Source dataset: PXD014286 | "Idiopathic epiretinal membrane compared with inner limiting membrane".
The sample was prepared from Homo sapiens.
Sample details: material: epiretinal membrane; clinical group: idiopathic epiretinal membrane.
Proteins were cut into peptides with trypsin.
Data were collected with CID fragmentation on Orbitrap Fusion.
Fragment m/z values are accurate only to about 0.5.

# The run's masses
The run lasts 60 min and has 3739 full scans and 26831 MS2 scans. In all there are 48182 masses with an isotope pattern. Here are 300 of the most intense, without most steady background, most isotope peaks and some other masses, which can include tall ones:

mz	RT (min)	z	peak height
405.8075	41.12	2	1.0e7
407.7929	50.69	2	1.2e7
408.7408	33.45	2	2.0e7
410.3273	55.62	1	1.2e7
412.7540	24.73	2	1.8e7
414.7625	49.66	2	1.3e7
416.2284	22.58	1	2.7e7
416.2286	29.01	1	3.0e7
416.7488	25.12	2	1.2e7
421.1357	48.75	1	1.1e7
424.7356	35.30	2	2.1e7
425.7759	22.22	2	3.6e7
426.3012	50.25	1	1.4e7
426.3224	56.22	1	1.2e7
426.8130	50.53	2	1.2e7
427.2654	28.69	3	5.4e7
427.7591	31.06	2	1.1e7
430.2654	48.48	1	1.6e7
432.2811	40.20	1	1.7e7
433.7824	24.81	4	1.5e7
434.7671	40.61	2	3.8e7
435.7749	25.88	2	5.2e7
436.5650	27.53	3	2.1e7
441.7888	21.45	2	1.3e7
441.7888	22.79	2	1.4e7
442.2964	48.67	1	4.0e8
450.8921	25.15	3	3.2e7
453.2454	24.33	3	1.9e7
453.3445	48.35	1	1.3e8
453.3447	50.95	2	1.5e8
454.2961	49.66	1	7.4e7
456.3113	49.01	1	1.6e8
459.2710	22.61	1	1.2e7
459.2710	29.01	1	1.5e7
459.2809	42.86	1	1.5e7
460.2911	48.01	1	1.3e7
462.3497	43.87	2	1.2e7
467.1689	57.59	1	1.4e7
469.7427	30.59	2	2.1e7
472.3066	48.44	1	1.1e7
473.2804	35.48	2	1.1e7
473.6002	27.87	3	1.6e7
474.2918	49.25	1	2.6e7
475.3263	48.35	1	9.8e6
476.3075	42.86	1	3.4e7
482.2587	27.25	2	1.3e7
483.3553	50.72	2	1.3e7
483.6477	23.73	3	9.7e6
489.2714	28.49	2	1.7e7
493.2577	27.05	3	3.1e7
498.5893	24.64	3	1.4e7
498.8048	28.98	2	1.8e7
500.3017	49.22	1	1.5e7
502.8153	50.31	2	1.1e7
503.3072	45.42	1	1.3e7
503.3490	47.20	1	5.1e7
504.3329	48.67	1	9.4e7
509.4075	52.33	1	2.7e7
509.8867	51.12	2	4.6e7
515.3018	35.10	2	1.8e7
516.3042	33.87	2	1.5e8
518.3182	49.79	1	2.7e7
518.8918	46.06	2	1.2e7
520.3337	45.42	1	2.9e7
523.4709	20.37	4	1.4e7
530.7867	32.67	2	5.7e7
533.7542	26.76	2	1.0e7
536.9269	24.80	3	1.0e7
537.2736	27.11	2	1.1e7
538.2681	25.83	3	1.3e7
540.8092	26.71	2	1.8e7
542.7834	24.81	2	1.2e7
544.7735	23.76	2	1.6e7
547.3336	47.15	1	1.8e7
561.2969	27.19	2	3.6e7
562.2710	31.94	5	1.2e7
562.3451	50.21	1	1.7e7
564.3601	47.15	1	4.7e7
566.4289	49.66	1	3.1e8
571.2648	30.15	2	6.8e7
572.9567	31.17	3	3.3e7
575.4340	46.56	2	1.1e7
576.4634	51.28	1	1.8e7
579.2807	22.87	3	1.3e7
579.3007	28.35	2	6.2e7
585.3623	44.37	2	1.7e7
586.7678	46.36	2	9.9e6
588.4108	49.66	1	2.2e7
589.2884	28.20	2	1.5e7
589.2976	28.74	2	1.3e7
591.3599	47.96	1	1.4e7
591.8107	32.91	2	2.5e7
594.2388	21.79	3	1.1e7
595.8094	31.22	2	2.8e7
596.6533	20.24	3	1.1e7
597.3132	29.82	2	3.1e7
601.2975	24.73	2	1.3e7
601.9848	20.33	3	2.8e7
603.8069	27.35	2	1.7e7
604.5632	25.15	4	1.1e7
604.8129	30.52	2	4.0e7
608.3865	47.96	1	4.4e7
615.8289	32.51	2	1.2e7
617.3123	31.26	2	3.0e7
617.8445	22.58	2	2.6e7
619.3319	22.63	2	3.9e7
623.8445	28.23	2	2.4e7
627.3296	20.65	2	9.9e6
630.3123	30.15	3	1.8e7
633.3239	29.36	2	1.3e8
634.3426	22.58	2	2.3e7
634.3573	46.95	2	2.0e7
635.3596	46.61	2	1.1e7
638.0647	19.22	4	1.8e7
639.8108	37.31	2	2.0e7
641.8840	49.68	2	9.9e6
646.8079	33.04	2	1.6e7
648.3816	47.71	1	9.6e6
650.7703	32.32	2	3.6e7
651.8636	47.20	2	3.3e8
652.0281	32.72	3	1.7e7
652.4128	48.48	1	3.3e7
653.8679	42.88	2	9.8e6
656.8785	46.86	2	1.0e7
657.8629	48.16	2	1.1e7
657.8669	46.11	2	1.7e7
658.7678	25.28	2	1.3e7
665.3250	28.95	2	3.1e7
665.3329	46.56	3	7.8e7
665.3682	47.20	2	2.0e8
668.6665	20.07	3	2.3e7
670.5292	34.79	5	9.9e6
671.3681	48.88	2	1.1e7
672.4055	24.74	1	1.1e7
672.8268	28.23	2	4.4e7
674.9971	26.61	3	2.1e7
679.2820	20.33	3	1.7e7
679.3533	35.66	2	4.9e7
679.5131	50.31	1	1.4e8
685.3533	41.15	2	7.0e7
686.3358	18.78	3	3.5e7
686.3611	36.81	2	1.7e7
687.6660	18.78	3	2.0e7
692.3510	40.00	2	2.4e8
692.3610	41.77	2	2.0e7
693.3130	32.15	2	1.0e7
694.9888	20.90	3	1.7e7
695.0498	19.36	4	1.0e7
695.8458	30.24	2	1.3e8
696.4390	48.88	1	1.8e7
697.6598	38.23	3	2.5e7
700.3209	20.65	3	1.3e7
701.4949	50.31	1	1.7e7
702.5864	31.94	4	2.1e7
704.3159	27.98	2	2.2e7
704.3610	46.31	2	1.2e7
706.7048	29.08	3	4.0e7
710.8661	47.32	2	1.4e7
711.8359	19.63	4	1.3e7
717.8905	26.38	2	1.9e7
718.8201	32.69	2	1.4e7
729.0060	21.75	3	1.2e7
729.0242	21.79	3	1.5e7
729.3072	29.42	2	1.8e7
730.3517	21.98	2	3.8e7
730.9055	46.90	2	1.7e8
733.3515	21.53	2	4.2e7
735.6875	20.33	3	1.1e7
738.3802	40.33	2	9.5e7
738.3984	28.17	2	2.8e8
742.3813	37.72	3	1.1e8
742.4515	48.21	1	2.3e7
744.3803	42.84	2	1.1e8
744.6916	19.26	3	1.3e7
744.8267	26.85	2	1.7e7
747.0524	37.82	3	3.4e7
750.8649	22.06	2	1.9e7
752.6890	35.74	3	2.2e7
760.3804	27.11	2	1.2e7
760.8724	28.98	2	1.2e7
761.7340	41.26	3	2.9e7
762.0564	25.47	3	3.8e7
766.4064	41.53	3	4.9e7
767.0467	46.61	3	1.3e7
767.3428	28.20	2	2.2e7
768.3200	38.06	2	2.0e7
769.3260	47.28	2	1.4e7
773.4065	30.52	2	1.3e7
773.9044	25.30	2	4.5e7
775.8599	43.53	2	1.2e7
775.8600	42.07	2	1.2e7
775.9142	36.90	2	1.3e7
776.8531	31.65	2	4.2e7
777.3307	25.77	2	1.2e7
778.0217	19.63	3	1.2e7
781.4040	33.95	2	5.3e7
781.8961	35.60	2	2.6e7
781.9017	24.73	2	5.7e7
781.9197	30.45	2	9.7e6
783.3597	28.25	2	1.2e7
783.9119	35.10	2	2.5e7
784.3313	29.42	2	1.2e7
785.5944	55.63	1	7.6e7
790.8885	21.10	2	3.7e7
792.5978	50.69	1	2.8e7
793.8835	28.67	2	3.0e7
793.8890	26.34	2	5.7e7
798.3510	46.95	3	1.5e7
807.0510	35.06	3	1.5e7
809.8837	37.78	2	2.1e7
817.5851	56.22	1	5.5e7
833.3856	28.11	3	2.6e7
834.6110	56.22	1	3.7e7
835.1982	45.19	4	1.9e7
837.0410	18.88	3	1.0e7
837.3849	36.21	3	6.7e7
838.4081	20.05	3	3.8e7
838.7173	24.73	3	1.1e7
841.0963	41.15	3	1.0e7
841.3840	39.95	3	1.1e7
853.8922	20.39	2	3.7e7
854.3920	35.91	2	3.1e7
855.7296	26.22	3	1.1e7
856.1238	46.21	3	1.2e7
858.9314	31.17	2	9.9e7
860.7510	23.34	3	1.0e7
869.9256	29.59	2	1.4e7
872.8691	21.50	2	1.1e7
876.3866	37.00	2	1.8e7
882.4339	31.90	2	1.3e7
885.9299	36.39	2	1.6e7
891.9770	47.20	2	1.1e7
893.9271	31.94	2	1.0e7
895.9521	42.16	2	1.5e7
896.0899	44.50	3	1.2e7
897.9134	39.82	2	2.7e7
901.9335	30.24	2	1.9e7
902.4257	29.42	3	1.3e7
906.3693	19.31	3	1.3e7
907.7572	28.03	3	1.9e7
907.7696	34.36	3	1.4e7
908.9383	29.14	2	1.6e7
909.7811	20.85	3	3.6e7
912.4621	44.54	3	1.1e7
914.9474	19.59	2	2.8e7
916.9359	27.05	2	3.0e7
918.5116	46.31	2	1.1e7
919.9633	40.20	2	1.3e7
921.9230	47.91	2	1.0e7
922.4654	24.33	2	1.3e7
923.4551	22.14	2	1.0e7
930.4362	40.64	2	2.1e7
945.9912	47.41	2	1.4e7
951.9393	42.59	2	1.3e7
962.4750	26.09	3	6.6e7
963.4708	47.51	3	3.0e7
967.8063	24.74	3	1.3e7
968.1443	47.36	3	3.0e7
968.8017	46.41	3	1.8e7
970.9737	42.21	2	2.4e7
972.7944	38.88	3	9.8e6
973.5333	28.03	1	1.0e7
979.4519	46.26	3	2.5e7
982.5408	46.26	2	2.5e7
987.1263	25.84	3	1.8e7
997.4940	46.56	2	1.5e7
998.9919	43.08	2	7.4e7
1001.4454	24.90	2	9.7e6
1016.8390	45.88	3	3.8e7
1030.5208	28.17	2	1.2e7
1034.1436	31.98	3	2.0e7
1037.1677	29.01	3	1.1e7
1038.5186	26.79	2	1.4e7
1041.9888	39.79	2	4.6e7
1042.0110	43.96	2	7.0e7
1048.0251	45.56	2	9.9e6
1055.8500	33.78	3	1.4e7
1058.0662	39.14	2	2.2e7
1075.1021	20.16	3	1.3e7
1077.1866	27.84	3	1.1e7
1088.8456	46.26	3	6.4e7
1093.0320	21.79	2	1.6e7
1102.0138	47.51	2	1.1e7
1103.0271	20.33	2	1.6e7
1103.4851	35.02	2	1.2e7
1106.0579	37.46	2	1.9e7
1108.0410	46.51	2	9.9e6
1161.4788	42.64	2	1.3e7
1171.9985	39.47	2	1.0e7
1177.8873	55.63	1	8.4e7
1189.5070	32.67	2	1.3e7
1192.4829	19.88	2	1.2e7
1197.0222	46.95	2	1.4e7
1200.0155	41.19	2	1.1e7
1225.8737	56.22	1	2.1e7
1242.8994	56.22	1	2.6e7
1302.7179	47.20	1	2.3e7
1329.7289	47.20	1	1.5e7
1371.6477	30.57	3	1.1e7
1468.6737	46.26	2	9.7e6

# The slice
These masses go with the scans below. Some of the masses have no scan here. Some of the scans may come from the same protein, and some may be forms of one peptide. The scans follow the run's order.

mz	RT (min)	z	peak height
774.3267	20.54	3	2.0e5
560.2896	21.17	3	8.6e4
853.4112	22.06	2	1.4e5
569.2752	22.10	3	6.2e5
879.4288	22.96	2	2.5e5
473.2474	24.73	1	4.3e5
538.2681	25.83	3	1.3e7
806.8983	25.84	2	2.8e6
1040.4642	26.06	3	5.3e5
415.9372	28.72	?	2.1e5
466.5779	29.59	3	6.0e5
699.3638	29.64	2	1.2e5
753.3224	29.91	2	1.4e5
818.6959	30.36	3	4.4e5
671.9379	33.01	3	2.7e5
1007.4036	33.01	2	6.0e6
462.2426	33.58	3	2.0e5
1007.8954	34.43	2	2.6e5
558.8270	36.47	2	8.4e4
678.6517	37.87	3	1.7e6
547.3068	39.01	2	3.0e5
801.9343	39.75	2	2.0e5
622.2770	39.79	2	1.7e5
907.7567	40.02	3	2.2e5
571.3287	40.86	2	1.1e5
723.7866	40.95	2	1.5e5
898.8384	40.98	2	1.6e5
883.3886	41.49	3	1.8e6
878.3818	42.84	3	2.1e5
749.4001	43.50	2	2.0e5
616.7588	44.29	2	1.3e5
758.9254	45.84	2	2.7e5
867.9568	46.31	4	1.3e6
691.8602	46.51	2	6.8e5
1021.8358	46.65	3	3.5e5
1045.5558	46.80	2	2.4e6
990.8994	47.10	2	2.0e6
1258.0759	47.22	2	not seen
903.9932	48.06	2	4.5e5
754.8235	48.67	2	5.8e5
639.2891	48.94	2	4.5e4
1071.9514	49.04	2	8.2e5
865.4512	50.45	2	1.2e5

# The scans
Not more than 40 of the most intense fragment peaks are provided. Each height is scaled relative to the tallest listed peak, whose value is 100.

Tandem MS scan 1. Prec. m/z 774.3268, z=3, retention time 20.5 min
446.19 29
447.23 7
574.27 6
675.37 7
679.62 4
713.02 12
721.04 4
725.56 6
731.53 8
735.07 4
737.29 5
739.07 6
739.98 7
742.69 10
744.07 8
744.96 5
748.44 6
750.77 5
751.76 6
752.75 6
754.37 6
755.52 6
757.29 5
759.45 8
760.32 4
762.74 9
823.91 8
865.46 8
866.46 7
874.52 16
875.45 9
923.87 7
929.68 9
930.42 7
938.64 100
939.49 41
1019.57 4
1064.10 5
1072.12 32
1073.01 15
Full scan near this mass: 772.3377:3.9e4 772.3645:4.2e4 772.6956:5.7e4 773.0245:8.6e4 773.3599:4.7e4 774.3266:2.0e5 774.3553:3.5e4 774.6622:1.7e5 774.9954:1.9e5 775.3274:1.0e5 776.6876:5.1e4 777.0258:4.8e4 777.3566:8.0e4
What each peak is: 938.64 (b16++), 1072.12 (b19++), 446.19 (y4+), 874.52 (b15++), 929.68 (b16-H2O++), 823.91 (b14++), 675.37 (y6+), 447.23 (y4+ 13C), 574.27 (y5+), 754.37 (b7-H2O+)
Top hit: RPDGEGC[Carbamidomethyl]VDENEC[Carbamidomethyl]QTKPGIC[Carbamidomethyl] [highly likely, 90%]
Protein: Fibrillin-1 (FBN1, P35555)

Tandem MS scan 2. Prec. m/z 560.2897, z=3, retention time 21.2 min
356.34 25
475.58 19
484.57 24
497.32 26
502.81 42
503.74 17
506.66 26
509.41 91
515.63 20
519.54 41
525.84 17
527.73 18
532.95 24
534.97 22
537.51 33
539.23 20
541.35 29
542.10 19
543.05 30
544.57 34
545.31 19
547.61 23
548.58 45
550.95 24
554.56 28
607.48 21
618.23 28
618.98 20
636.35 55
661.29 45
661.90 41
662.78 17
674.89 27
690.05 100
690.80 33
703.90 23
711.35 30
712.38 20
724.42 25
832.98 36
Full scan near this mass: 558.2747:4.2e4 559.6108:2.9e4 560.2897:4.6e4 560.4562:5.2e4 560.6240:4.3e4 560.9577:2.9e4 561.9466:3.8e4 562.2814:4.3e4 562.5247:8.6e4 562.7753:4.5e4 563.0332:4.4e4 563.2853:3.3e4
What each peak is: 690.05 (y15++), 661.29 (y14++), 711.35 (y7+), 554.56 (p-H2O+++), 356.34 (y7++), 484.57 (y10++ or b11++), 539.23 (y5-H2O+)
Top hit: GDQGPSGLAGKPGVPGER [highly likely, 90%]
Protein: Collagen alpha-2(VIII) chain (COL8A2, P25067)

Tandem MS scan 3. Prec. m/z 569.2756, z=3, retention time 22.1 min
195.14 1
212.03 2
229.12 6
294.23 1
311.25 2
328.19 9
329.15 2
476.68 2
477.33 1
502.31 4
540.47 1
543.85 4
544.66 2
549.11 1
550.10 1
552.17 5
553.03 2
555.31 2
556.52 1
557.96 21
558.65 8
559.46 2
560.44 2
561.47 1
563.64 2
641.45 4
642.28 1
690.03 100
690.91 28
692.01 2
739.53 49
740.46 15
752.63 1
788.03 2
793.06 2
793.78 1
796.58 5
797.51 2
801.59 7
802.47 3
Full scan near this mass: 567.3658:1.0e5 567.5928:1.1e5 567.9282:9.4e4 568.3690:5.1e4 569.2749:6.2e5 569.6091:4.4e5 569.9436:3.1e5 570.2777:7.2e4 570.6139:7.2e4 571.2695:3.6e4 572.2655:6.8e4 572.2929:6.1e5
What each peak is: 690.03 (y11++), 739.53 (y12++), 328.19 (b3+), 229.12 (b2+), 796.58 (y13++), 641.45 (y10++), 212.03 (b2-NH3+), 555.31 (y8++)
Top hit: NNVPATYTYDEYKK [highly likely, 90%]
Protein: Collagen alpha-2(VIII) chain (COL8A2, P25067)

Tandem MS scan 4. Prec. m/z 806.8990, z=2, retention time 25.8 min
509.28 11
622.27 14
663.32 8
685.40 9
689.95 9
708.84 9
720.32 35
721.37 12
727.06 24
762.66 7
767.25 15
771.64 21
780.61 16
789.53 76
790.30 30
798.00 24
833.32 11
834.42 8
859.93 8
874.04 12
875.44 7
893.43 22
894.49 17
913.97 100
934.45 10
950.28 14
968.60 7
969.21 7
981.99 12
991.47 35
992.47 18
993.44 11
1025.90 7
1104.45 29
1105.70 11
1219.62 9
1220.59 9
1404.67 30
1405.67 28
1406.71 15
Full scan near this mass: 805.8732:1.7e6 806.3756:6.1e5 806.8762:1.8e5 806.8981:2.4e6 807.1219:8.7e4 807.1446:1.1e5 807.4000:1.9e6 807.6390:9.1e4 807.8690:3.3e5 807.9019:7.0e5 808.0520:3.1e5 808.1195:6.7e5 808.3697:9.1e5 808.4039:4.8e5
What each peak is: 991.47 (y9+), 720.32 (y6+), 1404.67 (y13+), 1104.45 (y10+), 1405.67 (y13+ 13C), 798.00 (p-H2O++), 893.43 (b9+), 771.64 (y14++), 992.47 (y9+ 13C), 622.27 (b6+), 721.37 (y6+ 13C), 509.28 (b5+), 833.32 (y7+), 934.45 (y8+), 1219.62 (y11+), 663.32 (y5+), 875.44 (b9-H2O+)
Top hit: AHGQDLGTLGSC[Carbamidomethyl]LQR [almost certain, 99%]
Protein: Collagen alpha-3(IV) chain (COL4A3, Q01955)

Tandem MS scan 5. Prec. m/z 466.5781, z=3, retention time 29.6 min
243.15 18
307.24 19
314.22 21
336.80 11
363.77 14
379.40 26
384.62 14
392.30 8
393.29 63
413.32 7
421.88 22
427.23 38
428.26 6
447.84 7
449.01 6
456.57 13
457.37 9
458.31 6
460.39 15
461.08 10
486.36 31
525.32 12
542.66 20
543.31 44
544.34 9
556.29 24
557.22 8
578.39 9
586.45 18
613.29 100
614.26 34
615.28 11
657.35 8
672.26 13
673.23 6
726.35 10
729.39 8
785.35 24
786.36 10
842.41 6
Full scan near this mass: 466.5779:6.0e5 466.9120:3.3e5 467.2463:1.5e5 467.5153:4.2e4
What each peak is: 613.29 (y6+), 393.29 (b8++), 427.23 (y4+), 614.26 (y6+ 13C), 486.36 (b10++), 785.35 (b8+), 556.29 (y5+), 421.88 (b9++), 314.22 (y3+), 542.66 (b11++), 307.24 (y6++), 243.15 (b3+), 586.45 (b12++), 363.77 (y7++), 672.26 (b7+), 336.80 (b7++), 726.35 (y7+), 786.36 (b8+ 13C), 578.39 (y11++), 392.30 (y8++), 557.22 (y5+ 13C), 447.84 (y13+++), 842.41 (b9+), 428.26 (y4+ 13C), 673.23 (b7+ 13C)
Top hit: GGKPQFGLGELSAH [almost certain, 99%]
Protein: Collagen alpha-2(VIII) chain (COL8A2, P25067)

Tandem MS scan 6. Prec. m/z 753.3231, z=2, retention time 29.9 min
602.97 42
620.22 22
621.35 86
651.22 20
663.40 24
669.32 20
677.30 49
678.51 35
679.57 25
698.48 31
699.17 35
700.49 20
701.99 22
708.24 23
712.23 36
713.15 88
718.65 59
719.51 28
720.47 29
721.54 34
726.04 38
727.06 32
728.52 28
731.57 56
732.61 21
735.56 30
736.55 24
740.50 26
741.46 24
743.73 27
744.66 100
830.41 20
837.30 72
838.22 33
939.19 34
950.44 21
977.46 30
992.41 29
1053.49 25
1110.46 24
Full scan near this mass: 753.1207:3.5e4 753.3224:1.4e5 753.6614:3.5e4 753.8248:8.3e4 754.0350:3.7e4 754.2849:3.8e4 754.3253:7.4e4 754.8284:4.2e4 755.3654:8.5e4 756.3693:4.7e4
What each peak is: 744.66 (p-H2O++), 621.35 (y10++), 837.30 (y7+), 677.30 (y6+), 838.22 (y7+ 13C), 1110.46 (y9+), 620.22 (y5+), 950.44 (y8+), 669.32 (b5+), 651.22 (b5-H2O+)
Top hit: TYMC[Carbamidomethyl]IC[Carbamidomethyl]GPGYQR [almost certain, 99%]
Protein: Fibrillin-1 (FBN1, P35555)

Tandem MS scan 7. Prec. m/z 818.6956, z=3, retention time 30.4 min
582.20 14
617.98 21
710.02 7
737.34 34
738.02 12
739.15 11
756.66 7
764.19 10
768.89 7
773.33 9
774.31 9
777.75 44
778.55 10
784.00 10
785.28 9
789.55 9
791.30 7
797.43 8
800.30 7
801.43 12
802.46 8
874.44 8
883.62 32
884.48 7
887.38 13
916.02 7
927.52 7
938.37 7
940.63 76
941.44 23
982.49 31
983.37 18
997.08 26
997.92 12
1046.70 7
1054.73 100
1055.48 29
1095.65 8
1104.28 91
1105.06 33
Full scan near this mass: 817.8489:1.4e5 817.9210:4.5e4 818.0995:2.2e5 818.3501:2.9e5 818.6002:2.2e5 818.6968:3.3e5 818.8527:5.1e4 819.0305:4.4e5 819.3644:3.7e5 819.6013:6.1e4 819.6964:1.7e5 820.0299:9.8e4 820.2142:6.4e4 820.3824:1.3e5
What each peak is: 1054.73 (y17++), 1104.28 (y18++), 940.63 (y15++), 883.62 (y14++), 997.08 (y16++), 617.98 (y10++), 582.20 (y9++), 887.38 (b15++), 874.44 (y14-H2O++), 938.37 (y7+), 800.30 (b7-H2O+)
Top hit: SC[Carbamidomethyl]VDLNEC[Carbamidomethyl]NQAPKPC[Carbamidomethyl]NFIC[Carbamidomethyl]K [almost certain, 99%]
Protein: Fibrillin-1 (FBN1, P35555)

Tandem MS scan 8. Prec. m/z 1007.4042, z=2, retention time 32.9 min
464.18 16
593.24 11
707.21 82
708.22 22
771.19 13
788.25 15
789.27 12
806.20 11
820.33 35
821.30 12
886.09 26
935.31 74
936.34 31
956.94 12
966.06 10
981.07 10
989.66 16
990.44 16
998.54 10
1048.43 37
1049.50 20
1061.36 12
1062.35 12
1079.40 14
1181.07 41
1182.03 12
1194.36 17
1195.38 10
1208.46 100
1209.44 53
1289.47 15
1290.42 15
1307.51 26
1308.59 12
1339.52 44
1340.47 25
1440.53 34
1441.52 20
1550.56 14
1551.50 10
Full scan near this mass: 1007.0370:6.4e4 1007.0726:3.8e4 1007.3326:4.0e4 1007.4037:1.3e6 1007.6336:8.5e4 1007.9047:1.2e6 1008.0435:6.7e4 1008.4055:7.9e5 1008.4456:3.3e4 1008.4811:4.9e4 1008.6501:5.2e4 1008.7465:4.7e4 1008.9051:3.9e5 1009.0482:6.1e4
What each peak is: 1208.46 (y9+), 707.21 (y5+), 935.31 (y7+), 1209.44 (y9+ 13C), 1339.52 (y10+), 1048.43 (y8+), 820.33 (y6+), 1440.53 (y11+), 936.34 (y7+ 13C), 1307.51 (b11+), 1340.47 (y10+ 13C), 708.22 (y5+ 13C), 1441.52 (y11+ 13C), 1049.50 (y8+ 13C), 1194.36 (b10+), 464.18 (y3+), 1290.42 (b11-NH3+), 788.25 (b7-H2O+), 1289.47 (b11-H2O+), 1550.56 (b13+), 1079.40 (b9+), 1308.59 (b11+ 13C), 1061.36 (b9-H2O+), 956.94 (y15++), 821.30 (y6+ 13C), 593.24 (y4+), 806.20 (b7+), 1195.38 (b10+ 13C), 998.54 (p-H2O++), 1551.50 (b13+ 13C)
Top hit: TNDDQTMC[Carbamidomethyl]LDINEC[Carbamidomethyl]ER [almost certain, 99%]
Protein: Fibrillin-1 (FBN1, P35555)

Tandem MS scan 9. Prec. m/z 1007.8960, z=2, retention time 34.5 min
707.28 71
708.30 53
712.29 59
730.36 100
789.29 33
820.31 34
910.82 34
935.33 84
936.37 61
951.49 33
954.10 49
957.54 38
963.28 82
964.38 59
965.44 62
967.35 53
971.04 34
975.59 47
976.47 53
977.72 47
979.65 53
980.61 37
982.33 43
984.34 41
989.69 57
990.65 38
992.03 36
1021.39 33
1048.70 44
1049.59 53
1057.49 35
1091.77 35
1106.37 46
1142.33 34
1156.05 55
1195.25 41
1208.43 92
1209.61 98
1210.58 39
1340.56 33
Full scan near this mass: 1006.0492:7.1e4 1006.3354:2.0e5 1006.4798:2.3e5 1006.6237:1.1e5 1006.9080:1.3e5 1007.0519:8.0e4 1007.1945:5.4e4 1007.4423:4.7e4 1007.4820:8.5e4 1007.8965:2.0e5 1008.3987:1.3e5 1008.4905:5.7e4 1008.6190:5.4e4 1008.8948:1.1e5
What each peak is: 1208.43 (y9+), 935.33 (y7+), 707.28 (y5+), 936.37 (y7+ 13C), 967.35 (b8+), 957.54 (y15++), 820.31 (y6+), 789.29 (b7-H2O+)
Top hit: TN[Deamidated]DDQTMC[Carbamidomethyl]LDINEC[Carbamidomethyl]ER [about even, 45%] or TNDDQ[Deamidated]TMC[Carbamidomethyl]LDINEC[Carbamidomethyl]ER [less likely, 30%]
Protein: Fibrillin-1 (FBN1, P35555), if the peptide is right

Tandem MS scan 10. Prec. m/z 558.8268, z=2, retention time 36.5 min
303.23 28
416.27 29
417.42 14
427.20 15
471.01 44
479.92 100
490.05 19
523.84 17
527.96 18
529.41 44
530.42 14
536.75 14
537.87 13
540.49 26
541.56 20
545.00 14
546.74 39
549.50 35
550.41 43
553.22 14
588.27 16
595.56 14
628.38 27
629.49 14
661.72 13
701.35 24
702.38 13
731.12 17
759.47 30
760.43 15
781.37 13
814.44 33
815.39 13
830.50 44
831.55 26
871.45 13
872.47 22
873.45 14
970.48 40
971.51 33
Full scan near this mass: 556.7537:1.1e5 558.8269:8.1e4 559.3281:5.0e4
What each peak is: 479.92 (y9++), 529.41 (y5+), 830.50 (y8+), 970.48 (b10+), 549.50 (p-H2O++), 814.44 (b8+), 759.47 (y7+), 416.27 (y4+), 303.23 (y3+), 628.38 (y6+), 831.55 (y8+ 13C), 701.35 (b7+), 588.27 (b6+), 760.43 (y7+ 13C), 629.49 (y6+ 13C), 530.42 (y5+ 13C), 702.38 (b7+ 13C), 871.45 (b9+), 815.39 (b8+ 13C)
Top hit: SAQAMVLLGVK [almost certain, 99%]
Protein: Collagen alpha-1(XVIII) chain (COL18A1, P39060)

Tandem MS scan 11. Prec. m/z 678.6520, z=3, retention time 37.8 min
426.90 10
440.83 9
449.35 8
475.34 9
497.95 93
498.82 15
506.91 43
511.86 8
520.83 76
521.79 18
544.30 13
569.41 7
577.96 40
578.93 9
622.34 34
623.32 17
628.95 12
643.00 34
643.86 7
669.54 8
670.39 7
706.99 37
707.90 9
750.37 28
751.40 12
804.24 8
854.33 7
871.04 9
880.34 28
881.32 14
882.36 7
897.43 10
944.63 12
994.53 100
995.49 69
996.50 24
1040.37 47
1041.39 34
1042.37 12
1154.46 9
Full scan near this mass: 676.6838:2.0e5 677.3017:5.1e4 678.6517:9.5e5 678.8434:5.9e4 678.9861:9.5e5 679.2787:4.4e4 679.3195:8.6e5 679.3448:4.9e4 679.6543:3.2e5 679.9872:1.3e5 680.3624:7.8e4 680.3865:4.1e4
What each peak is: 994.53 (y9+), 497.95 (y9++), 520.83 (b8++), 995.49 (y9+ 13C), 1040.37 (b8+), 577.96 (y10++), 706.99 (b11++), 643.00 (b10++), 1041.39 (b8+ 13C), 622.34 (y6+), 880.34 (b7+), 750.37 (y7+), 623.32 (y6+ 13C), 881.32 (b7+ 13C), 944.63 (b16++), 751.40 (y7+ 13C), 897.43 (y8+), 440.83 (b7++ or y8-NH3++), 871.04 (b15++), 1154.46 (y10+), 511.86 (b8-H2O++), 449.35 (y8++)
Top hit: WGPHC[Carbamidomethyl]EIC[Carbamidomethyl]PFQGTVAFK [highly likely, 90%]
Protein: Fibrillin-1 (FBN1, P35555)

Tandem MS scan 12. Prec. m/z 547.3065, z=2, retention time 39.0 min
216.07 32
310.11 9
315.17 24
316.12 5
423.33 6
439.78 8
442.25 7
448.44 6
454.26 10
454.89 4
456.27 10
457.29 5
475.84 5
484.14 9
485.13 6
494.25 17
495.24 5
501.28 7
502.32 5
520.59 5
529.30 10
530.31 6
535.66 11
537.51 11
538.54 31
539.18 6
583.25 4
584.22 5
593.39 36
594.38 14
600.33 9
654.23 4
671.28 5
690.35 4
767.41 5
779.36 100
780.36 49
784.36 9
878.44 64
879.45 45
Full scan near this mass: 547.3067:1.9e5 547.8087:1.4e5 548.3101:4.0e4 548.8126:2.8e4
What each peak is: 779.36 (y6+), 878.44 (y7+), 780.36 (y6+ 13C), 879.45 (y7+ 13C), 593.39 (y5+), 216.07 (b2+), 538.54 (p-H2O++), 315.17 (b3+), 494.25 (y4+), 594.38 (y5+ 13C), 484.14 (b4-NH3+), 310.11 (y2+), 784.36 (b7+), 600.33 (b5+), 439.78 (y7++), 501.28 (b4+), 423.33 (y3+), 671.28 (b6+), 495.24 (y4+ 13C), 767.41 (b7-NH3+), 583.25 (b5-NH3+), 654.23 (b6-NH3+)
Top hit: TNVWVALYK [almost certain, 99%]
Protein: Collagen alpha-2(VIII) chain (COL8A2, P25067)

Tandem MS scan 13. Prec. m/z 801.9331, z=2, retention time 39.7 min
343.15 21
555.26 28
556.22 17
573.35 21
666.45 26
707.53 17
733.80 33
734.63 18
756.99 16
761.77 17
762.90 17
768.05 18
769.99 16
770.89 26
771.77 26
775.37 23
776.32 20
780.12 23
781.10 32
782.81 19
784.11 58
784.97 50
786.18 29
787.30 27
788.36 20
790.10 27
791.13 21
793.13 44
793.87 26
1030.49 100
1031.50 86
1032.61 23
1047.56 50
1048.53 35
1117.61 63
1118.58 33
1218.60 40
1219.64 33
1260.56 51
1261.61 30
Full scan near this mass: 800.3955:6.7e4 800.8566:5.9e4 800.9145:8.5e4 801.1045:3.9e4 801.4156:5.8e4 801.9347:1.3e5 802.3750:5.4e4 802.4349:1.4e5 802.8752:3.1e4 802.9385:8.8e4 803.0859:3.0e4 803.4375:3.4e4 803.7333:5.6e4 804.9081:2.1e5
What each peak is: 1030.49 (y10+), 1117.61 (y11+), 1260.56 (b13+), 793.13 (p-H2O++), 1218.60 (y12+), 1219.64 (y12+ 13C), 1118.58 (y11+ 13C), 1261.61 (b13+ 13C), 555.26 (b6-H2O+), 793.87 (p-NH3++), 666.45 (y13++), 343.15 (y3+), 573.35 (b6+)
Top hit: TAVLTSPFPASGMPVK [highly likely, 90%]
Protein: Collagen alpha-2(VIII) chain (COL8A2, P25067)

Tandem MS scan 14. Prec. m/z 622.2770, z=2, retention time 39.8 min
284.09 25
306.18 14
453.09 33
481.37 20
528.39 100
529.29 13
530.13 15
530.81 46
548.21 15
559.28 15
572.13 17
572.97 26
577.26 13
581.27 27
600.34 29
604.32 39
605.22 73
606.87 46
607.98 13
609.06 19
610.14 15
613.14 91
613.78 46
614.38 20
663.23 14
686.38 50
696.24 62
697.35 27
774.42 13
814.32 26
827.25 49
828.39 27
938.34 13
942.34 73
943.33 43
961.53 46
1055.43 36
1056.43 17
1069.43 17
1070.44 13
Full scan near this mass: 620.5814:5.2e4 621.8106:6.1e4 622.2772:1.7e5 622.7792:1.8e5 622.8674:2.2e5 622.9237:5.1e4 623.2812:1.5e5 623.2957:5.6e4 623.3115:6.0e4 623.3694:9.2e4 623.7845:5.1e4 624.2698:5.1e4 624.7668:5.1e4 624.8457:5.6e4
What each peak is: 528.39 (y8++), 613.14 (p-H2O++), 942.34 (y7+), 696.24 (y5+), 827.25 (y6+), 943.33 (y7+ 13C), 1055.43 (y8+), 453.09 (y3+), 828.39 (y6+ 13C), 697.35 (y5+ 13C), 581.27 (y4+), 284.09 (b3-H2O+), 1069.43 (b9+), 1056.43 (y8+ 13C), 548.21 (b5+), 530.13 (b5-H2O+), 663.23 (b6+), 306.18 (y2+), 938.34 (b8+), 1070.44 (b9+ 13C)
Top hit: STLDMDQFMR [almost certain, 99%]
Protein: Transforming growth factor beta-2 proprotein (TGFB2, P61812)

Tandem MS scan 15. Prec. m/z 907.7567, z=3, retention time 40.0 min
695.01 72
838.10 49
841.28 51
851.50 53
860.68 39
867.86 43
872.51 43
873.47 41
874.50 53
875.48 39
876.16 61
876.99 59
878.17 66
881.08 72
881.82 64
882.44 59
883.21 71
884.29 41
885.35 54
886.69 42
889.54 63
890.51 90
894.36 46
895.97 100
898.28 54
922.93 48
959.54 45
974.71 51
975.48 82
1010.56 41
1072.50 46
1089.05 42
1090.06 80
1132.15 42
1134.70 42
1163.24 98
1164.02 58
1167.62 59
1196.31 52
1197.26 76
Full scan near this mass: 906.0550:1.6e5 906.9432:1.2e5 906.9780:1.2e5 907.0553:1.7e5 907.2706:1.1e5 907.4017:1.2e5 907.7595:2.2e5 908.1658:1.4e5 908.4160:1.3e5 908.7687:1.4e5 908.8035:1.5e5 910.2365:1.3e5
What each peak is: 695.01 (y13++), 881.82 (y17++ or b16++), 1167.62 (y22++), 1196.31 (b22++), 959.54 (y9+), 1010.56 (y19++)
Top hit: VC[Carbamidomethyl]QSNLAWSGTEPTC[Carbamidomethyl]AAMNVNVGVR [highly likely, 90%]
Protein: Sushi repeat-containing protein SRPX (SRPX, P78539)

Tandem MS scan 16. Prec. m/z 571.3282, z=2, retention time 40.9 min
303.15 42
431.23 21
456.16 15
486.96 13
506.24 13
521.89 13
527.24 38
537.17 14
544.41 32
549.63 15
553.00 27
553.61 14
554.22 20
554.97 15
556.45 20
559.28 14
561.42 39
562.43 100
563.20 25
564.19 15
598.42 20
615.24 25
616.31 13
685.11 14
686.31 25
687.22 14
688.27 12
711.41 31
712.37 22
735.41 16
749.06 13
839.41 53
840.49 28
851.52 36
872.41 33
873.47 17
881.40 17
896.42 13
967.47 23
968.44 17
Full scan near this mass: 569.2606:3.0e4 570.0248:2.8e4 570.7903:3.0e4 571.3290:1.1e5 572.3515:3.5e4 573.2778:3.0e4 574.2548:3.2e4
What each peak is: 562.43 (p-H2O++), 839.41 (b8+), 303.15 (y3+), 527.24 (b5+), 872.41 (y8+), 544.41 (y5+), 711.41 (b7+), 840.49 (b8+ 13C), 686.31 (y7+), 615.24 (y6+), 967.47 (b10+), 431.23 (y4+), 968.44 (b10+ 13C), 873.47 (y8+ 13C), 456.16 (b4+), 687.22 (y7+ 13C), 896.42 (b9+)
Top hit: GLVWAALQGAR [almost certain, 99%]
Protein: Laminin subunit alpha-5 (LAMA5, O15230)

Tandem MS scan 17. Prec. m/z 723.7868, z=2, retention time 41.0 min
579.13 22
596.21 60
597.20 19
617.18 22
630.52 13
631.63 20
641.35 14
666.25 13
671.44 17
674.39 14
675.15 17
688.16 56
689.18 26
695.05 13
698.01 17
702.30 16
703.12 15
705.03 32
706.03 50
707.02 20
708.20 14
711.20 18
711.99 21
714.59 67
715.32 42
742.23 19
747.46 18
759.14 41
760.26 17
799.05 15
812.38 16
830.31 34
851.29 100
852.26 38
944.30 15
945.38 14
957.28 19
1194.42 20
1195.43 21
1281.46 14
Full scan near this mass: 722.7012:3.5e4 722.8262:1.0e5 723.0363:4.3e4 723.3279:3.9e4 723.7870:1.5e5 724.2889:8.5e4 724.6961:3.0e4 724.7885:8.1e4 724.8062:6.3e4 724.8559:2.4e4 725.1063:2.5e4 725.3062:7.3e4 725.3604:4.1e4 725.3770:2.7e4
What each peak is: 851.29 (y7+), 714.59 (p-H2O++), 596.21 (b5+), 688.16 (y6+), 759.14 (b6+), 852.26 (y7+ 13C), 830.31 (b7+), 689.18 (y6+ 13C), 617.18 (y5+), 579.13 (b5-NH3+), 1194.42 (b10+), 742.23 (b6-NH3+), 597.20 (b5+ 13C), 760.26 (b6+ 13C), 812.38 (b7-H2O+), 944.30 (b8+), 1281.46 (b11+)
Top hit: GTC[Carbamidomethyl]NYYANSYSF [almost certain, 99%]
Protein: Collagen alpha-5(IV) chain (COL4A5, P29400)

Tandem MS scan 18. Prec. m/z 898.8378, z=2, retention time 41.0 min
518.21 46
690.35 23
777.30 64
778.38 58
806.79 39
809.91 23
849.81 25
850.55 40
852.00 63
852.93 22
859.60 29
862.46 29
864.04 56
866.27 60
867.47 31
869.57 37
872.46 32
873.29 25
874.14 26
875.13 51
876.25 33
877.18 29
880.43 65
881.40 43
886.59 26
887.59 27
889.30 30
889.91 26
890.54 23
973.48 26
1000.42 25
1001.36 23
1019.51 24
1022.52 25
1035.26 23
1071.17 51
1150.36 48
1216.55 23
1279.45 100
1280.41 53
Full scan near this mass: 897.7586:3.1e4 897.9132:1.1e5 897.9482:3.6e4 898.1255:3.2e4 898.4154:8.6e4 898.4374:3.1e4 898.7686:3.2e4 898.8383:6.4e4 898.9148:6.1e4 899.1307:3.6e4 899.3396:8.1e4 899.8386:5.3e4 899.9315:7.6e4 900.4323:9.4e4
What each peak is: 1279.45 (y10+), 1280.41 (y10+ 13C), 1150.36 (b9+), 518.21 (y4+ or b4+), 889.91 (p-H2O++), 1035.26 (y8+)
Top hit: C[Carbamidomethyl]EDIDEC[Carbamidomethyl]VEEPEIC[Carbamidomethyl] [more likely than not, 75%]
Protein: Fibrillin-1 (FBN1, P35555), if the peptide is right

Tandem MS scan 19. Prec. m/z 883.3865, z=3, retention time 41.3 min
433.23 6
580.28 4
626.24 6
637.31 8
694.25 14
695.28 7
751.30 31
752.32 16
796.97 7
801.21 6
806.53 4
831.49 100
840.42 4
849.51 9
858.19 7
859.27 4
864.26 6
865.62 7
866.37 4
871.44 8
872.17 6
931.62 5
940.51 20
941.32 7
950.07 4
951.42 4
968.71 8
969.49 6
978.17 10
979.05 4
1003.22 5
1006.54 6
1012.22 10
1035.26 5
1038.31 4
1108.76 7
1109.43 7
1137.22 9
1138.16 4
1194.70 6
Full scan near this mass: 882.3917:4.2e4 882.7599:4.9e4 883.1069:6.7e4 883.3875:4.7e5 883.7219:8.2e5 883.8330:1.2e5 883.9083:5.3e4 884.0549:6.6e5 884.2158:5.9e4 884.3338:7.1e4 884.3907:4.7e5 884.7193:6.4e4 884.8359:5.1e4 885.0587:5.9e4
What each peak is: 751.30 (y9+), 940.51 (b22-H2O++), 752.32 (y9+ 13C), 694.25 (y8+), 978.17 (b23++), 1012.22 (y24++), 849.51 (b20++ or y21-H2O++), 1137.22 (b27++), 637.31 (y7+), 1109.43 (y13+), 1006.54 (b24++), 626.24 (b7+), 433.23 (y5+), 580.28 (y6+), 951.42 (y11+), 840.42 (b20-H2O++), 1038.31 (y12+)
Top hit: GGGSFGYSYGGGSGGGFSASSLGGGFGGGSR [highly likely, 90%]
Protein: Keratin, type I cytoskeletal 9 (KRT9, P35527) (or a close relative), a common contaminant

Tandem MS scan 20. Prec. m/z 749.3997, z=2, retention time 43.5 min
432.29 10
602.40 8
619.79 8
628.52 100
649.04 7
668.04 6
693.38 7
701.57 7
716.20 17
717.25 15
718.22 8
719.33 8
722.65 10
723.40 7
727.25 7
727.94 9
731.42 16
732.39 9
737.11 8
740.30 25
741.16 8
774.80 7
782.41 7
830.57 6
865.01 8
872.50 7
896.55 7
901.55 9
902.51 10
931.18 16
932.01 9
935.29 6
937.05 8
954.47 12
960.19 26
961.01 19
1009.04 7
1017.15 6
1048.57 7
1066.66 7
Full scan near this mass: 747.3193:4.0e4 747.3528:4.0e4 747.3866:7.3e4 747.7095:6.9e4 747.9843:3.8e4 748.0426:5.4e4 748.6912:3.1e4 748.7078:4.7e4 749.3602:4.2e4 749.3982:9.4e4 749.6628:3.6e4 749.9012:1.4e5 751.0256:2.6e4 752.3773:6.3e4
What each peak is: 628.52 (y12++), 740.30 (p-H2O++), 432.29 (y4+), 901.55 (y9+), 602.40 (y6+), 1048.57 (b10-H2O+), 896.55 (b8+), 1066.66 (b10+), 830.57 (y8+)
Top hit: ELPQEALDGLGSLR [highly likely, 90%]
Protein: Chondroadherin-like protein (CHADL, Q6NUI6)

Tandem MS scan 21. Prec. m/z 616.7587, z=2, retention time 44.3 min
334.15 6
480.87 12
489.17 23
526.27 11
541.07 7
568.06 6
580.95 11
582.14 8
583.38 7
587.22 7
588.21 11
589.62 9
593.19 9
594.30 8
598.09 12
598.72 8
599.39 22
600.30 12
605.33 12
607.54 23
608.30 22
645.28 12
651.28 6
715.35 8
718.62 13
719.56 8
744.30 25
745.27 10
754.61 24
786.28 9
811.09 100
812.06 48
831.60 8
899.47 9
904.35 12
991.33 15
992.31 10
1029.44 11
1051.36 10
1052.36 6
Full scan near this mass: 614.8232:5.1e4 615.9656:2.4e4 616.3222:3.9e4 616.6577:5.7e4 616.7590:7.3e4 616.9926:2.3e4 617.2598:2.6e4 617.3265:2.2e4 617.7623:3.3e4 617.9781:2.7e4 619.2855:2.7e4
What each peak is: 744.30 (b6+), 489.17 (y3+), 607.54 (p-H2O++), 645.28 (b5+), 904.35 (b7+), 588.21 (y4+), 745.27 (b6+ 13C), 1051.36 (b8+), 1052.36 (b8+ 13C)
Top hit: QC[Carbamidomethyl]LNEVC[Carbamidomethyl]FY [almost certain, 98%]
Protein: Microfibrillar-associated protein 2 (MFAP2, P55001)

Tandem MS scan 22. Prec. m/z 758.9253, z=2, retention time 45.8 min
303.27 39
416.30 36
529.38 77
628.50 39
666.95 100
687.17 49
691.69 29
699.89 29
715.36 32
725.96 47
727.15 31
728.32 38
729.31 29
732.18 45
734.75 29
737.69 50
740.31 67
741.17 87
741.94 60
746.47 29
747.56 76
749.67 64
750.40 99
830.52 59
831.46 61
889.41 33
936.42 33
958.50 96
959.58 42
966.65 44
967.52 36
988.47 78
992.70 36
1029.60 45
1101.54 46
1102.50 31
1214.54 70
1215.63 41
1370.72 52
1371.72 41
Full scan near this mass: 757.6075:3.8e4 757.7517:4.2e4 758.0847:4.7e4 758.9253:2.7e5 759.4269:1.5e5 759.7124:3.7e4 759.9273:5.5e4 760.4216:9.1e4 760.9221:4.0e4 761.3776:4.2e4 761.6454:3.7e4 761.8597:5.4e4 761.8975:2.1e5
Relative to scan 10, the neutral mass is about 400.20 Da heavier. Recurring here: scan 10's y3+, y4+, y5+, y6+ and y8+. Shifted by that mass: scan 10's b6+ to 988.47 (b10+ here), b7+ to 1101.54 (b11+ here), b8+ to 1214.54 (b12+ here), b10+ to 1370.72 (b14+ here).
What each peak is: 666.95 (y13++), 958.50 (y9+), 988.47 (b10+), 529.38 (y5+), 1214.54 (b12+), 740.31 (b8-H2O+), 749.67 (p-H2O++), 830.52 (y8+), 1370.72 (b14+), 687.17 (b7+), 1101.54 (b11+), 1029.60 (y10+), 959.58 (y9+ 13C), 1371.72 (b14+ 13C), 1215.63 (b12+ 13C), 628.50 (y6+), 303.27 (y3+), 416.30 (y4+), 889.41 (b9+), 1102.50 (b11+ 13C)
Top hit: AITDSAQAMVLLGVK [almost certain, 99%]
Protein: Collagen alpha-1(XVIII) chain (COL18A1, P39060)

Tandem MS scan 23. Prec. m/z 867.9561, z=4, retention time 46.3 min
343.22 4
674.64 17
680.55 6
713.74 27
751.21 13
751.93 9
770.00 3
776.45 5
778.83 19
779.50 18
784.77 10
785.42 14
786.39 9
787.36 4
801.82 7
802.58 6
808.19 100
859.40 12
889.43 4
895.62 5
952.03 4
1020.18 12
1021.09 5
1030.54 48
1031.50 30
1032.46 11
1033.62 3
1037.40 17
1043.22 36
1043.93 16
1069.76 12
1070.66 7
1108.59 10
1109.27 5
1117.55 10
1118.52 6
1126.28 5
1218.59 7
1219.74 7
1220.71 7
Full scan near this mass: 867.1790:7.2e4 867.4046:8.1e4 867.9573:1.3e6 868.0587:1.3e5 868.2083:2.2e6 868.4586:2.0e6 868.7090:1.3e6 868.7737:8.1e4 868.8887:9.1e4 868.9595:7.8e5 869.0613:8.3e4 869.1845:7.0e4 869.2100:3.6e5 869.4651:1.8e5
Against scan 13, the neutral mass is about 1865.94 Da heavier. The peaks in common include that scan's y3+, y10+, y11+ and y12+.
What each peak is: 1030.54 (y10+), 1043.22 (b32+++), 1031.50 (y10+ 13C), 713.74 (b22+++), 1043.93 (y31+++), 785.42 (b8+), 751.21 (b23+++ or y15++), 1069.76 (b22++), 1020.18 (b21++), 784.77 (b24+++), 1108.59 (b34+++), 1117.55 (y11+), 801.82 (y16++), 1218.59 (y12+), 1118.52 (y11+ 13C), 680.55 (b21+++), 1126.28 (b23++), 776.45 (b16++), 343.22 (y3+)
Top hit: GGKPQFGLGELSAHATPAFTAVLTSPFPASGMPVK [highly likely, 90%]
Protein: Collagen alpha-2(VIII) chain (COL8A2, P25067)

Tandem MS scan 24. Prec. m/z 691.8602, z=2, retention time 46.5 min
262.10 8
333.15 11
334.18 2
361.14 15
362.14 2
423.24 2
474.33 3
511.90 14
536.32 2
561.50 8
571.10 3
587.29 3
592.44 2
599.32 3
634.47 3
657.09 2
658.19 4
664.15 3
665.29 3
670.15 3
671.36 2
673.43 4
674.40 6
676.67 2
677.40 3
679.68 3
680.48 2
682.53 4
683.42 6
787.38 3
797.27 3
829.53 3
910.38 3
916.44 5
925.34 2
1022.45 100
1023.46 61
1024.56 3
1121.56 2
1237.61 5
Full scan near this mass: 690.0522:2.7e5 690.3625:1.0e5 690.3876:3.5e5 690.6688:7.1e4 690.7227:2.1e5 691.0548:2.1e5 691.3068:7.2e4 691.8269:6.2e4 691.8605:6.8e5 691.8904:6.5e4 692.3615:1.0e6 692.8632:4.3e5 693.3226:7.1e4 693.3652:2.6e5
What each peak is: 1022.45 (y8+), 1023.46 (y8+ 13C), 361.14 (b4+), 511.90 (y8++), 333.15 (a4+), 262.10 (b3+), 561.50 (y9++), 664.15 (y5+), 829.53 (b8-H2O+), 423.24 (y3+), 1121.56 (y9+), 925.34 (y7+), 362.14 (b4+ 13C), 536.32 (y4+)
Top hit: GGFVPNFQLFEK [almost certain, 98%]
Protein: Glutathione peroxidase 3 (GPX3, P22352)

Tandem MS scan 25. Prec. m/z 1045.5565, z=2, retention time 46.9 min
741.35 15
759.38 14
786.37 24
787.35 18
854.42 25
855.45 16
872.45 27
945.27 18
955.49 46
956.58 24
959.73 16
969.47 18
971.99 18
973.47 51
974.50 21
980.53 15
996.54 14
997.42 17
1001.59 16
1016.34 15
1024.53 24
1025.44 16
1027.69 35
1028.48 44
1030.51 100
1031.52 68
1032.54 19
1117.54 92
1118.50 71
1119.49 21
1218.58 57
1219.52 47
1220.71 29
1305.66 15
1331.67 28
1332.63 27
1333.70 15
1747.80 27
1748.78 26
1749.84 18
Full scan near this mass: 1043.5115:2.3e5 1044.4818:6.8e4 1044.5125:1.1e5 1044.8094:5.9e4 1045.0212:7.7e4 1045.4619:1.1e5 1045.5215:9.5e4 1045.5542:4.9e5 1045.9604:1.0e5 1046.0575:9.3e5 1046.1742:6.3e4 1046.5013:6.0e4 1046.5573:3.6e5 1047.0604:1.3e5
Compared with scan 13, the neutral mass is about 487.25 Da heavier. Recurring here: that scan's y10+, y11+ and y12+. Shifted by that mass: that scan's b13+ to 1747.80 (b18+ here).
What each peak is: 1030.51 (y10+), 1117.54 (y11+), 1118.50 (y11+ 13C), 1031.52 (y10+ 13C), 1218.58 (y12+), 973.47 (b10+), 1219.52 (y12+ 13C), 955.49 (b10-H2O+), 1331.67 (y13+), 872.45 (b9+), 1747.80 (b18+), 1332.63 (y13+ 13C), 1748.78 (b18+ 13C), 854.42 (b9-H2O+), 786.37 (y8+), 956.58 (b10-H2O+ 13C), 974.50 (b10+ 13C), 959.73 (y19++), 855.45 (b9-H2O+ 13C), 741.35 (b8-H2O+), 759.38 (b8+)
Top hit: ATPAFTAVLTSPFPASGMPVK [highly likely, 90%]
Protein: Collagen alpha-2(VIII) chain (COL8A2, P25067)

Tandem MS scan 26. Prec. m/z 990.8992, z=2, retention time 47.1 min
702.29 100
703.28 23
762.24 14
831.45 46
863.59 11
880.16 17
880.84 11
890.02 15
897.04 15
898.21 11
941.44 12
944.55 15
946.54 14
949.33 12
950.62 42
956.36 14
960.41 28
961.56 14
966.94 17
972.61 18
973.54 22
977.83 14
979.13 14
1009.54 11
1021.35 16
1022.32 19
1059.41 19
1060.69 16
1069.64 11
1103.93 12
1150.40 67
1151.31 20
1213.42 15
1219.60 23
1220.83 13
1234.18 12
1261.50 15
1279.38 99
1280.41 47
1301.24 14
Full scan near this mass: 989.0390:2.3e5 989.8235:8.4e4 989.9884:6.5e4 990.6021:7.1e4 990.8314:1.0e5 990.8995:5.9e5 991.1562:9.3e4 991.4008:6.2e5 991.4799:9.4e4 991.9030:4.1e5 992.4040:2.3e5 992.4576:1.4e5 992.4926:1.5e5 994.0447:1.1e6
What each peak is: 702.29 (y6+), 1279.38 (b10+), 1150.40 (b9+), 1280.41 (b10+ 13C), 831.45 (y7+), 960.41 (y8+), 703.28 (y6+ 13C), 1219.60 (y10+), 1151.31 (b9+ 13C), 1059.41 (y9+), 1021.35 (b8+), 1261.50 (b10-H2O+), 961.56 (y8+ 13C), 762.24 (b6+)
Top hit: C[Carbamidomethyl]EDIDEC[Carbamidomethyl]VEEPEIC[Carbamidomethyl]AL [highly likely, 90%]
Protein: Fibrillin-1 (FBN1, P35555)

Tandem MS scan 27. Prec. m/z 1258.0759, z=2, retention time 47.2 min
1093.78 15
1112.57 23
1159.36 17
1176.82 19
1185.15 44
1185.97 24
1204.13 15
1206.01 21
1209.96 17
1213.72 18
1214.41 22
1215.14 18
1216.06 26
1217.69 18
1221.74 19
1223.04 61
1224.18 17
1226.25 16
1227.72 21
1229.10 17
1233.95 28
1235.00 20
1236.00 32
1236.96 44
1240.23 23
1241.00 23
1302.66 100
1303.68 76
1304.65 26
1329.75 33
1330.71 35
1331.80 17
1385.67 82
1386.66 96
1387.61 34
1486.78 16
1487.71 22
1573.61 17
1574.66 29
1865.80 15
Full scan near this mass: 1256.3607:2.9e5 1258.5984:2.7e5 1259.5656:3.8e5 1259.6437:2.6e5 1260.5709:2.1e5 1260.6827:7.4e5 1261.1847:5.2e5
What each peak is: 1385.67 (y12+), 1112.57 (b9-H2O+), 1227.72 (b10+), 1573.61 (y14+), 1159.36 (y10+), 1486.78 (y13+)
Top hit: NDYSYWLSTPEPMPMSMQPLK [highly likely, 90%]
Protein: Collagen alpha-5(IV) chain (COL4A5, P29400)

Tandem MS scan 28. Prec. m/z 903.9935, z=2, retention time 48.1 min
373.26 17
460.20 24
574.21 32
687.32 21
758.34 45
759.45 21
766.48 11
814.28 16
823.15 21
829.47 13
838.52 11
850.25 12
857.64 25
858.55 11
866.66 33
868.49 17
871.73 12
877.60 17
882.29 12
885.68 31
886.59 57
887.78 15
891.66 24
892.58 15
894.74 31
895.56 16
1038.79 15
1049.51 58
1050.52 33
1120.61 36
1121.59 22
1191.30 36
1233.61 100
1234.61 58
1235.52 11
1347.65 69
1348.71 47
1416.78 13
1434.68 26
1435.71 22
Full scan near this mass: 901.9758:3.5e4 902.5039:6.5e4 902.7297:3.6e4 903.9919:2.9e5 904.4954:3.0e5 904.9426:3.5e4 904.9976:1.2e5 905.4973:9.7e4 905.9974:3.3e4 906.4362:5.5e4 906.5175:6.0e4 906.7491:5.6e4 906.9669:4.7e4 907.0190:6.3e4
What each peak is: 1233.61 (b11+), 1347.65 (b12+), 1234.61 (b11+ 13C), 1049.51 (b9+), 1348.71 (b12+ 13C), 758.34 (y8+), 1120.61 (b10+), 866.66 (b16++), 1050.52 (b9+ 13C), 574.21 (y6+), 894.74 (p-H2O++), 1434.68 (b13+), 460.20 (y5+), 1435.71 (b13+ 13C), 1121.59 (b10+ 13C), 759.45 (y8+ 13C), 823.15 (b15++), 687.32 (y7+), 373.26 (y4+), 1416.78 (y14+), 766.48 (b14++)
Top hit: DFQPVLHLVALNSPLSG [almost certain, 99%]
Protein: Collagen alpha-1(XVIII) chain (COL18A1, P39060)

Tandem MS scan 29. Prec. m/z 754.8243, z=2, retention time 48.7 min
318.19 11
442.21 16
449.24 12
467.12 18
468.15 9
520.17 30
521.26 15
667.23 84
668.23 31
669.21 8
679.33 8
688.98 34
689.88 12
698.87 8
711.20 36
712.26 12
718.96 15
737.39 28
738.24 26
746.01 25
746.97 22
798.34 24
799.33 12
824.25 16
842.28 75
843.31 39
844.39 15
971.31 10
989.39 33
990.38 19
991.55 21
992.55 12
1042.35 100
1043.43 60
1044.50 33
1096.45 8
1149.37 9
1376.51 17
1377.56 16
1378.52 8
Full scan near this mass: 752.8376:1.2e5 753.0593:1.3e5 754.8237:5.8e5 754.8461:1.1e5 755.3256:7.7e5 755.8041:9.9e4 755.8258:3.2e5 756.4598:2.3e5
What each peak is: 1042.35 (y8+), 667.23 (y5+), 842.28 (b7+), 1043.43 (y8+ 13C), 843.31 (b7+ 13C), 711.20 (b6+), 989.39 (b8+), 668.23 (y5+ 13C), 520.17 (y4+), 746.01 (p-H2O++), 798.34 (y6+), 990.38 (b8+ 13C), 467.12 (b4+), 1376.51 (b11+), 824.25 (b7-H2O+), 1377.56 (b11+ 13C), 449.24 (b4-H2O+), 712.26 (b6+ 13C), 799.33 (y6+ 13C), 318.19 (b3-H2O+), 971.31 (b8-H2O+), 1149.37 (b9+)
Top hit: FSTMPFMFC[Carbamidomethyl]NIN [almost certain, 99%]
Protein: Collagen alpha-5(IV) chain (COL4A5, P29400)

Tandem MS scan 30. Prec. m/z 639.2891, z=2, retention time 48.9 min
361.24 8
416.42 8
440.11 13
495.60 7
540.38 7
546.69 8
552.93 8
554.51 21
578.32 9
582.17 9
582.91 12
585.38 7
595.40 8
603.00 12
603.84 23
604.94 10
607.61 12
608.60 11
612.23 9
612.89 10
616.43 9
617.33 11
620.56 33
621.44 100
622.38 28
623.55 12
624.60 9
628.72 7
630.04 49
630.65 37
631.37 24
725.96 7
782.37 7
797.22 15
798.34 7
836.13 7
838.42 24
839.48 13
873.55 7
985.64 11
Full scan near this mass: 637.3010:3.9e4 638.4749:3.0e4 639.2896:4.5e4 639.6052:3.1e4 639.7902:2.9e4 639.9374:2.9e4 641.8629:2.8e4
What each peak is: 630.04 (p-H2O++), 838.42 (b7+), 797.22 (y6+), 440.11 (y3+), 839.48 (b7+ 13C), 985.64 (b8+), 578.32 (b5+), 798.34 (y6+ 13C)
Top hit: FTTMPFLFC[Carbamidomethyl]N [almost certain, 98%]
Protein: Collagen alpha-3(IV) chain (COL4A3, Q01955)

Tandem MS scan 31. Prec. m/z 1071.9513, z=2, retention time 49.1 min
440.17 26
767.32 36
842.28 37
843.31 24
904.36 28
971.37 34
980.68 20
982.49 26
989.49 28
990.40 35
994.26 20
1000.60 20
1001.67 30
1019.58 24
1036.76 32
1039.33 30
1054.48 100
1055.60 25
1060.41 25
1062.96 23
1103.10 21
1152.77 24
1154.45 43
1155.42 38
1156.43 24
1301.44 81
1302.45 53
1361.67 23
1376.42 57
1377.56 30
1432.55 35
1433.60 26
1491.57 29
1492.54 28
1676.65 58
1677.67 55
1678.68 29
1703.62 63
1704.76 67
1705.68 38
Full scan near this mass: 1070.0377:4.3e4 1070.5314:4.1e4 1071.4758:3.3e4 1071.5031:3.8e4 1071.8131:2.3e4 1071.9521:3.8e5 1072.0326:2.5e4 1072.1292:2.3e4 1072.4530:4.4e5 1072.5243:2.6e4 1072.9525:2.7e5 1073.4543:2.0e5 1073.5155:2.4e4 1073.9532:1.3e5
Against scan 29, the neutral mass is about 634.25 Da heavier. The peaks in common include that scan's b7+, b8+ and b11+. Moved by the same mass: scan 29's y4+ to 1154.45 (y9+ here), y5+ to 1301.44 (y10+ here), y6+ to 1432.55 (y11+ here), y8+ to 1676.65 (y13+ here).
What each peak is: 1301.44 (y10+), 1704.76 (b14+ 13C), 1703.62 (b14+), 1676.65 (y13+), 1376.42 (b11+), 1677.67 (y13+ 13C), 1302.45 (y10+ 13C), 1154.45 (y9+), 1155.42 (y9+ 13C), 842.28 (b7+), 767.32 (y6+), 1432.55 (y11+), 971.37 (b8-H2O+), 1377.56 (b11+ 13C), 989.49 (b8+), 440.17 (y3+), 1433.60 (y11+ 13C), 843.31 (b7+ 13C), 1062.96 (p-H2O++), 994.26 (y8+)
Top hit: FSTMPFMFC[Carbamidomethyl]NINNVC[Carbamidomethyl]NF [highly likely, 90%]
Protein: Collagen alpha-5(IV) chain (COL4A5, P29400)

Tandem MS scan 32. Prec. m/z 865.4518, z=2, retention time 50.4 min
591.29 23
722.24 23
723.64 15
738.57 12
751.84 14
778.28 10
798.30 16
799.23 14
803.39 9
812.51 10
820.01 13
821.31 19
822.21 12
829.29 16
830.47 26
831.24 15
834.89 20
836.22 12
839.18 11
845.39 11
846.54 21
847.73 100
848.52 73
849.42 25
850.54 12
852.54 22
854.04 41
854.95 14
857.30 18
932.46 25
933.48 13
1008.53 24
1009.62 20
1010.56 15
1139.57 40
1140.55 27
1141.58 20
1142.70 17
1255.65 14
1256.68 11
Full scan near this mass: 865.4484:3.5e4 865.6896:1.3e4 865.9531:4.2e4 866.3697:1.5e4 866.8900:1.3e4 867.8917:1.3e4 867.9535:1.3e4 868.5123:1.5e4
What each peak is: 1139.57 (y10+), 1140.55 (y10+ 13C), 932.46 (b8+), 1008.53 (y9+), 722.24 (b6+), 591.29 (b5+), 798.30 (y7+), 1255.65 (b11+), 933.48 (b8+ 13C), 1256.68 (b11+ 13C)
Top hit: GQYLEMPLPLLPMDL [about even, 45%]
Protein: Collagen alpha-2(VIII) chain (COL8A2, P25067), if the peptide is right

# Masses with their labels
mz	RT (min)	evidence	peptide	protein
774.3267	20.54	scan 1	RPDGEGC[Carbamidomethyl]VDENEC[Carbamidomethyl]QTKPGIC[Carbamidomethyl]	FBN1
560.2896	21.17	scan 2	GDQGPSGLAGKPGVPGER	COL8A2
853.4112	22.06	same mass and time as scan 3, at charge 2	NNVPATYTYDEYKK	COL8A2
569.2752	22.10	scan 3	NNVPATYTYDEYKK	COL8A2
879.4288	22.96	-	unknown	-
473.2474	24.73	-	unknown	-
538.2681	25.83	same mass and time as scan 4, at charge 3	AHGQDLGTLGSC[Carbamidomethyl]LQR	COL4A3
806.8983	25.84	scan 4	AHGQDLGTLGSC[Carbamidomethyl]LQR	COL4A3
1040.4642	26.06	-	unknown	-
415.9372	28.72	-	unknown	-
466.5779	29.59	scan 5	GGKPQFGLGELSAH	COL8A2
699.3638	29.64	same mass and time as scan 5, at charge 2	GGKPQFGLGELSAH	COL8A2
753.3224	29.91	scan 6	TYMC[Carbamidomethyl]IC[Carbamidomethyl]GPGYQR	FBN1
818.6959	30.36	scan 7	SC[Carbamidomethyl]VDLNEC[Carbamidomethyl]NQAPKPC[Carbamidomethyl]NFIC[Carbamidomethyl]K	FBN1
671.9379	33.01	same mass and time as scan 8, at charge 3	TNDDQTMC[Carbamidomethyl]LDINEC[Carbamidomethyl]ER	FBN1
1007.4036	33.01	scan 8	TNDDQTMC[Carbamidomethyl]LDINEC[Carbamidomethyl]ER	FBN1
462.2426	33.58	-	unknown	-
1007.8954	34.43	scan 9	TN[Deamidated]DDQTMC[Carbamidomethyl]LDINEC[Carbamidomethyl]ER (only a guess)	FBN1, if the peptide is right
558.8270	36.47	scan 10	SAQAMVLLGVK	COL18A1
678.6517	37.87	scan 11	WGPHC[Carbamidomethyl]EIC[Carbamidomethyl]PFQGTVAFK	FBN1
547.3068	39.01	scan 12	TNVWVALYK	COL8A2
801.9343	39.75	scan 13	TAVLTSPFPASGMPVK	COL8A2
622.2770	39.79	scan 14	STLDMDQFMR	TGFB2
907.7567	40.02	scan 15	VC[Carbamidomethyl]QSNLAWSGTEPTC[Carbamidomethyl]AAMNVNVGVR	SRPX
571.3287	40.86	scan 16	GLVWAALQGAR	LAMA5
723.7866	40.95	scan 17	GTC[Carbamidomethyl]NYYANSYSF	COL4A5
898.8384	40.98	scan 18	C[Carbamidomethyl]EDIDEC[Carbamidomethyl]VEEPEIC[Carbamidomethyl] (uncertain)	FBN1, if the peptide is right
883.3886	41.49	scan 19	GGGSFGYSYGGGSGGGFSASSLGGGFGGGSR	KRT9 (or a close relative), a contaminant
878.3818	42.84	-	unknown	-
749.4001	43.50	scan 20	ELPQEALDGLGSLR	CHADL
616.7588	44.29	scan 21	QC[Carbamidomethyl]LNEVC[Carbamidomethyl]FY	MFAP2
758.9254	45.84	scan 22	AITDSAQAMVLLGVK	COL18A1
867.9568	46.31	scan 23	GGKPQFGLGELSAHATPAFTAVLTSPFPASGMPVK	COL8A2
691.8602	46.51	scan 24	GGFVPNFQLFEK	GPX3
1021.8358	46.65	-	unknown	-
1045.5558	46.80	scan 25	ATPAFTAVLTSPFPASGMPVK	COL8A2
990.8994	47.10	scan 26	C[Carbamidomethyl]EDIDEC[Carbamidomethyl]VEEPEIC[Carbamidomethyl]AL	FBN1
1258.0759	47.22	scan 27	NDYSYWLSTPEPMPMSMQPLK	COL4A5
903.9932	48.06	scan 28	DFQPVLHLVALNSPLSG	COL18A1
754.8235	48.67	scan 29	FSTMPFMFC[Carbamidomethyl]NIN	COL4A5
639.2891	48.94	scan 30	FTTMPFLFC[Carbamidomethyl]N	COL4A3
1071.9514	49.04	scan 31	FSTMPFMFC[Carbamidomethyl]NINNVC[Carbamidomethyl]NF	COL4A5
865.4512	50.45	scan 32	GQYLEMPLPLLPMDL (only a guess)	COL8A2, if the peptide is right

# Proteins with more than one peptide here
- Scans 1, 6, 7, 8, 11 and 26: 6 peptides of Fibrillin-1 (FBN1, P35555). These scans cover residues 1882-1897, 2011-2026, 2271-2302, 2371-2387 and 2441-2460 of its 2871 residues. Scans 9 and 18 may belong here too.
- Scans 2, 3, 5, 12, 13, 23 and 25: 7 peptides of Collagen alpha-2(VIII) chain (COL8A2, P25067). These scans cover residues 394-411, 559-593 and 631-653 of its 703 residues. Scan 32 may belong here too.
- Scans 4 and 30: 2 peptides of Collagen alpha-3(IV) chain (COL4A3, Q01955). These scans cover residues 1482-1506 of its 1670 residues.
- Scans 10, 22 and 28: 3 peptides of Collagen alpha-1(XVIII) chain (COL18A1, P39060). These scans cover residues 525-539 and 1576-1592 of its 1754 residues.
- Scans 17, 27, 29 and 31: 4 peptides of Collagen alpha-5(IV) chain (COL4A5, P29400). These scans cover residues 1513-1529, 1533-1553 and 1636-1647 of its 1685 residues.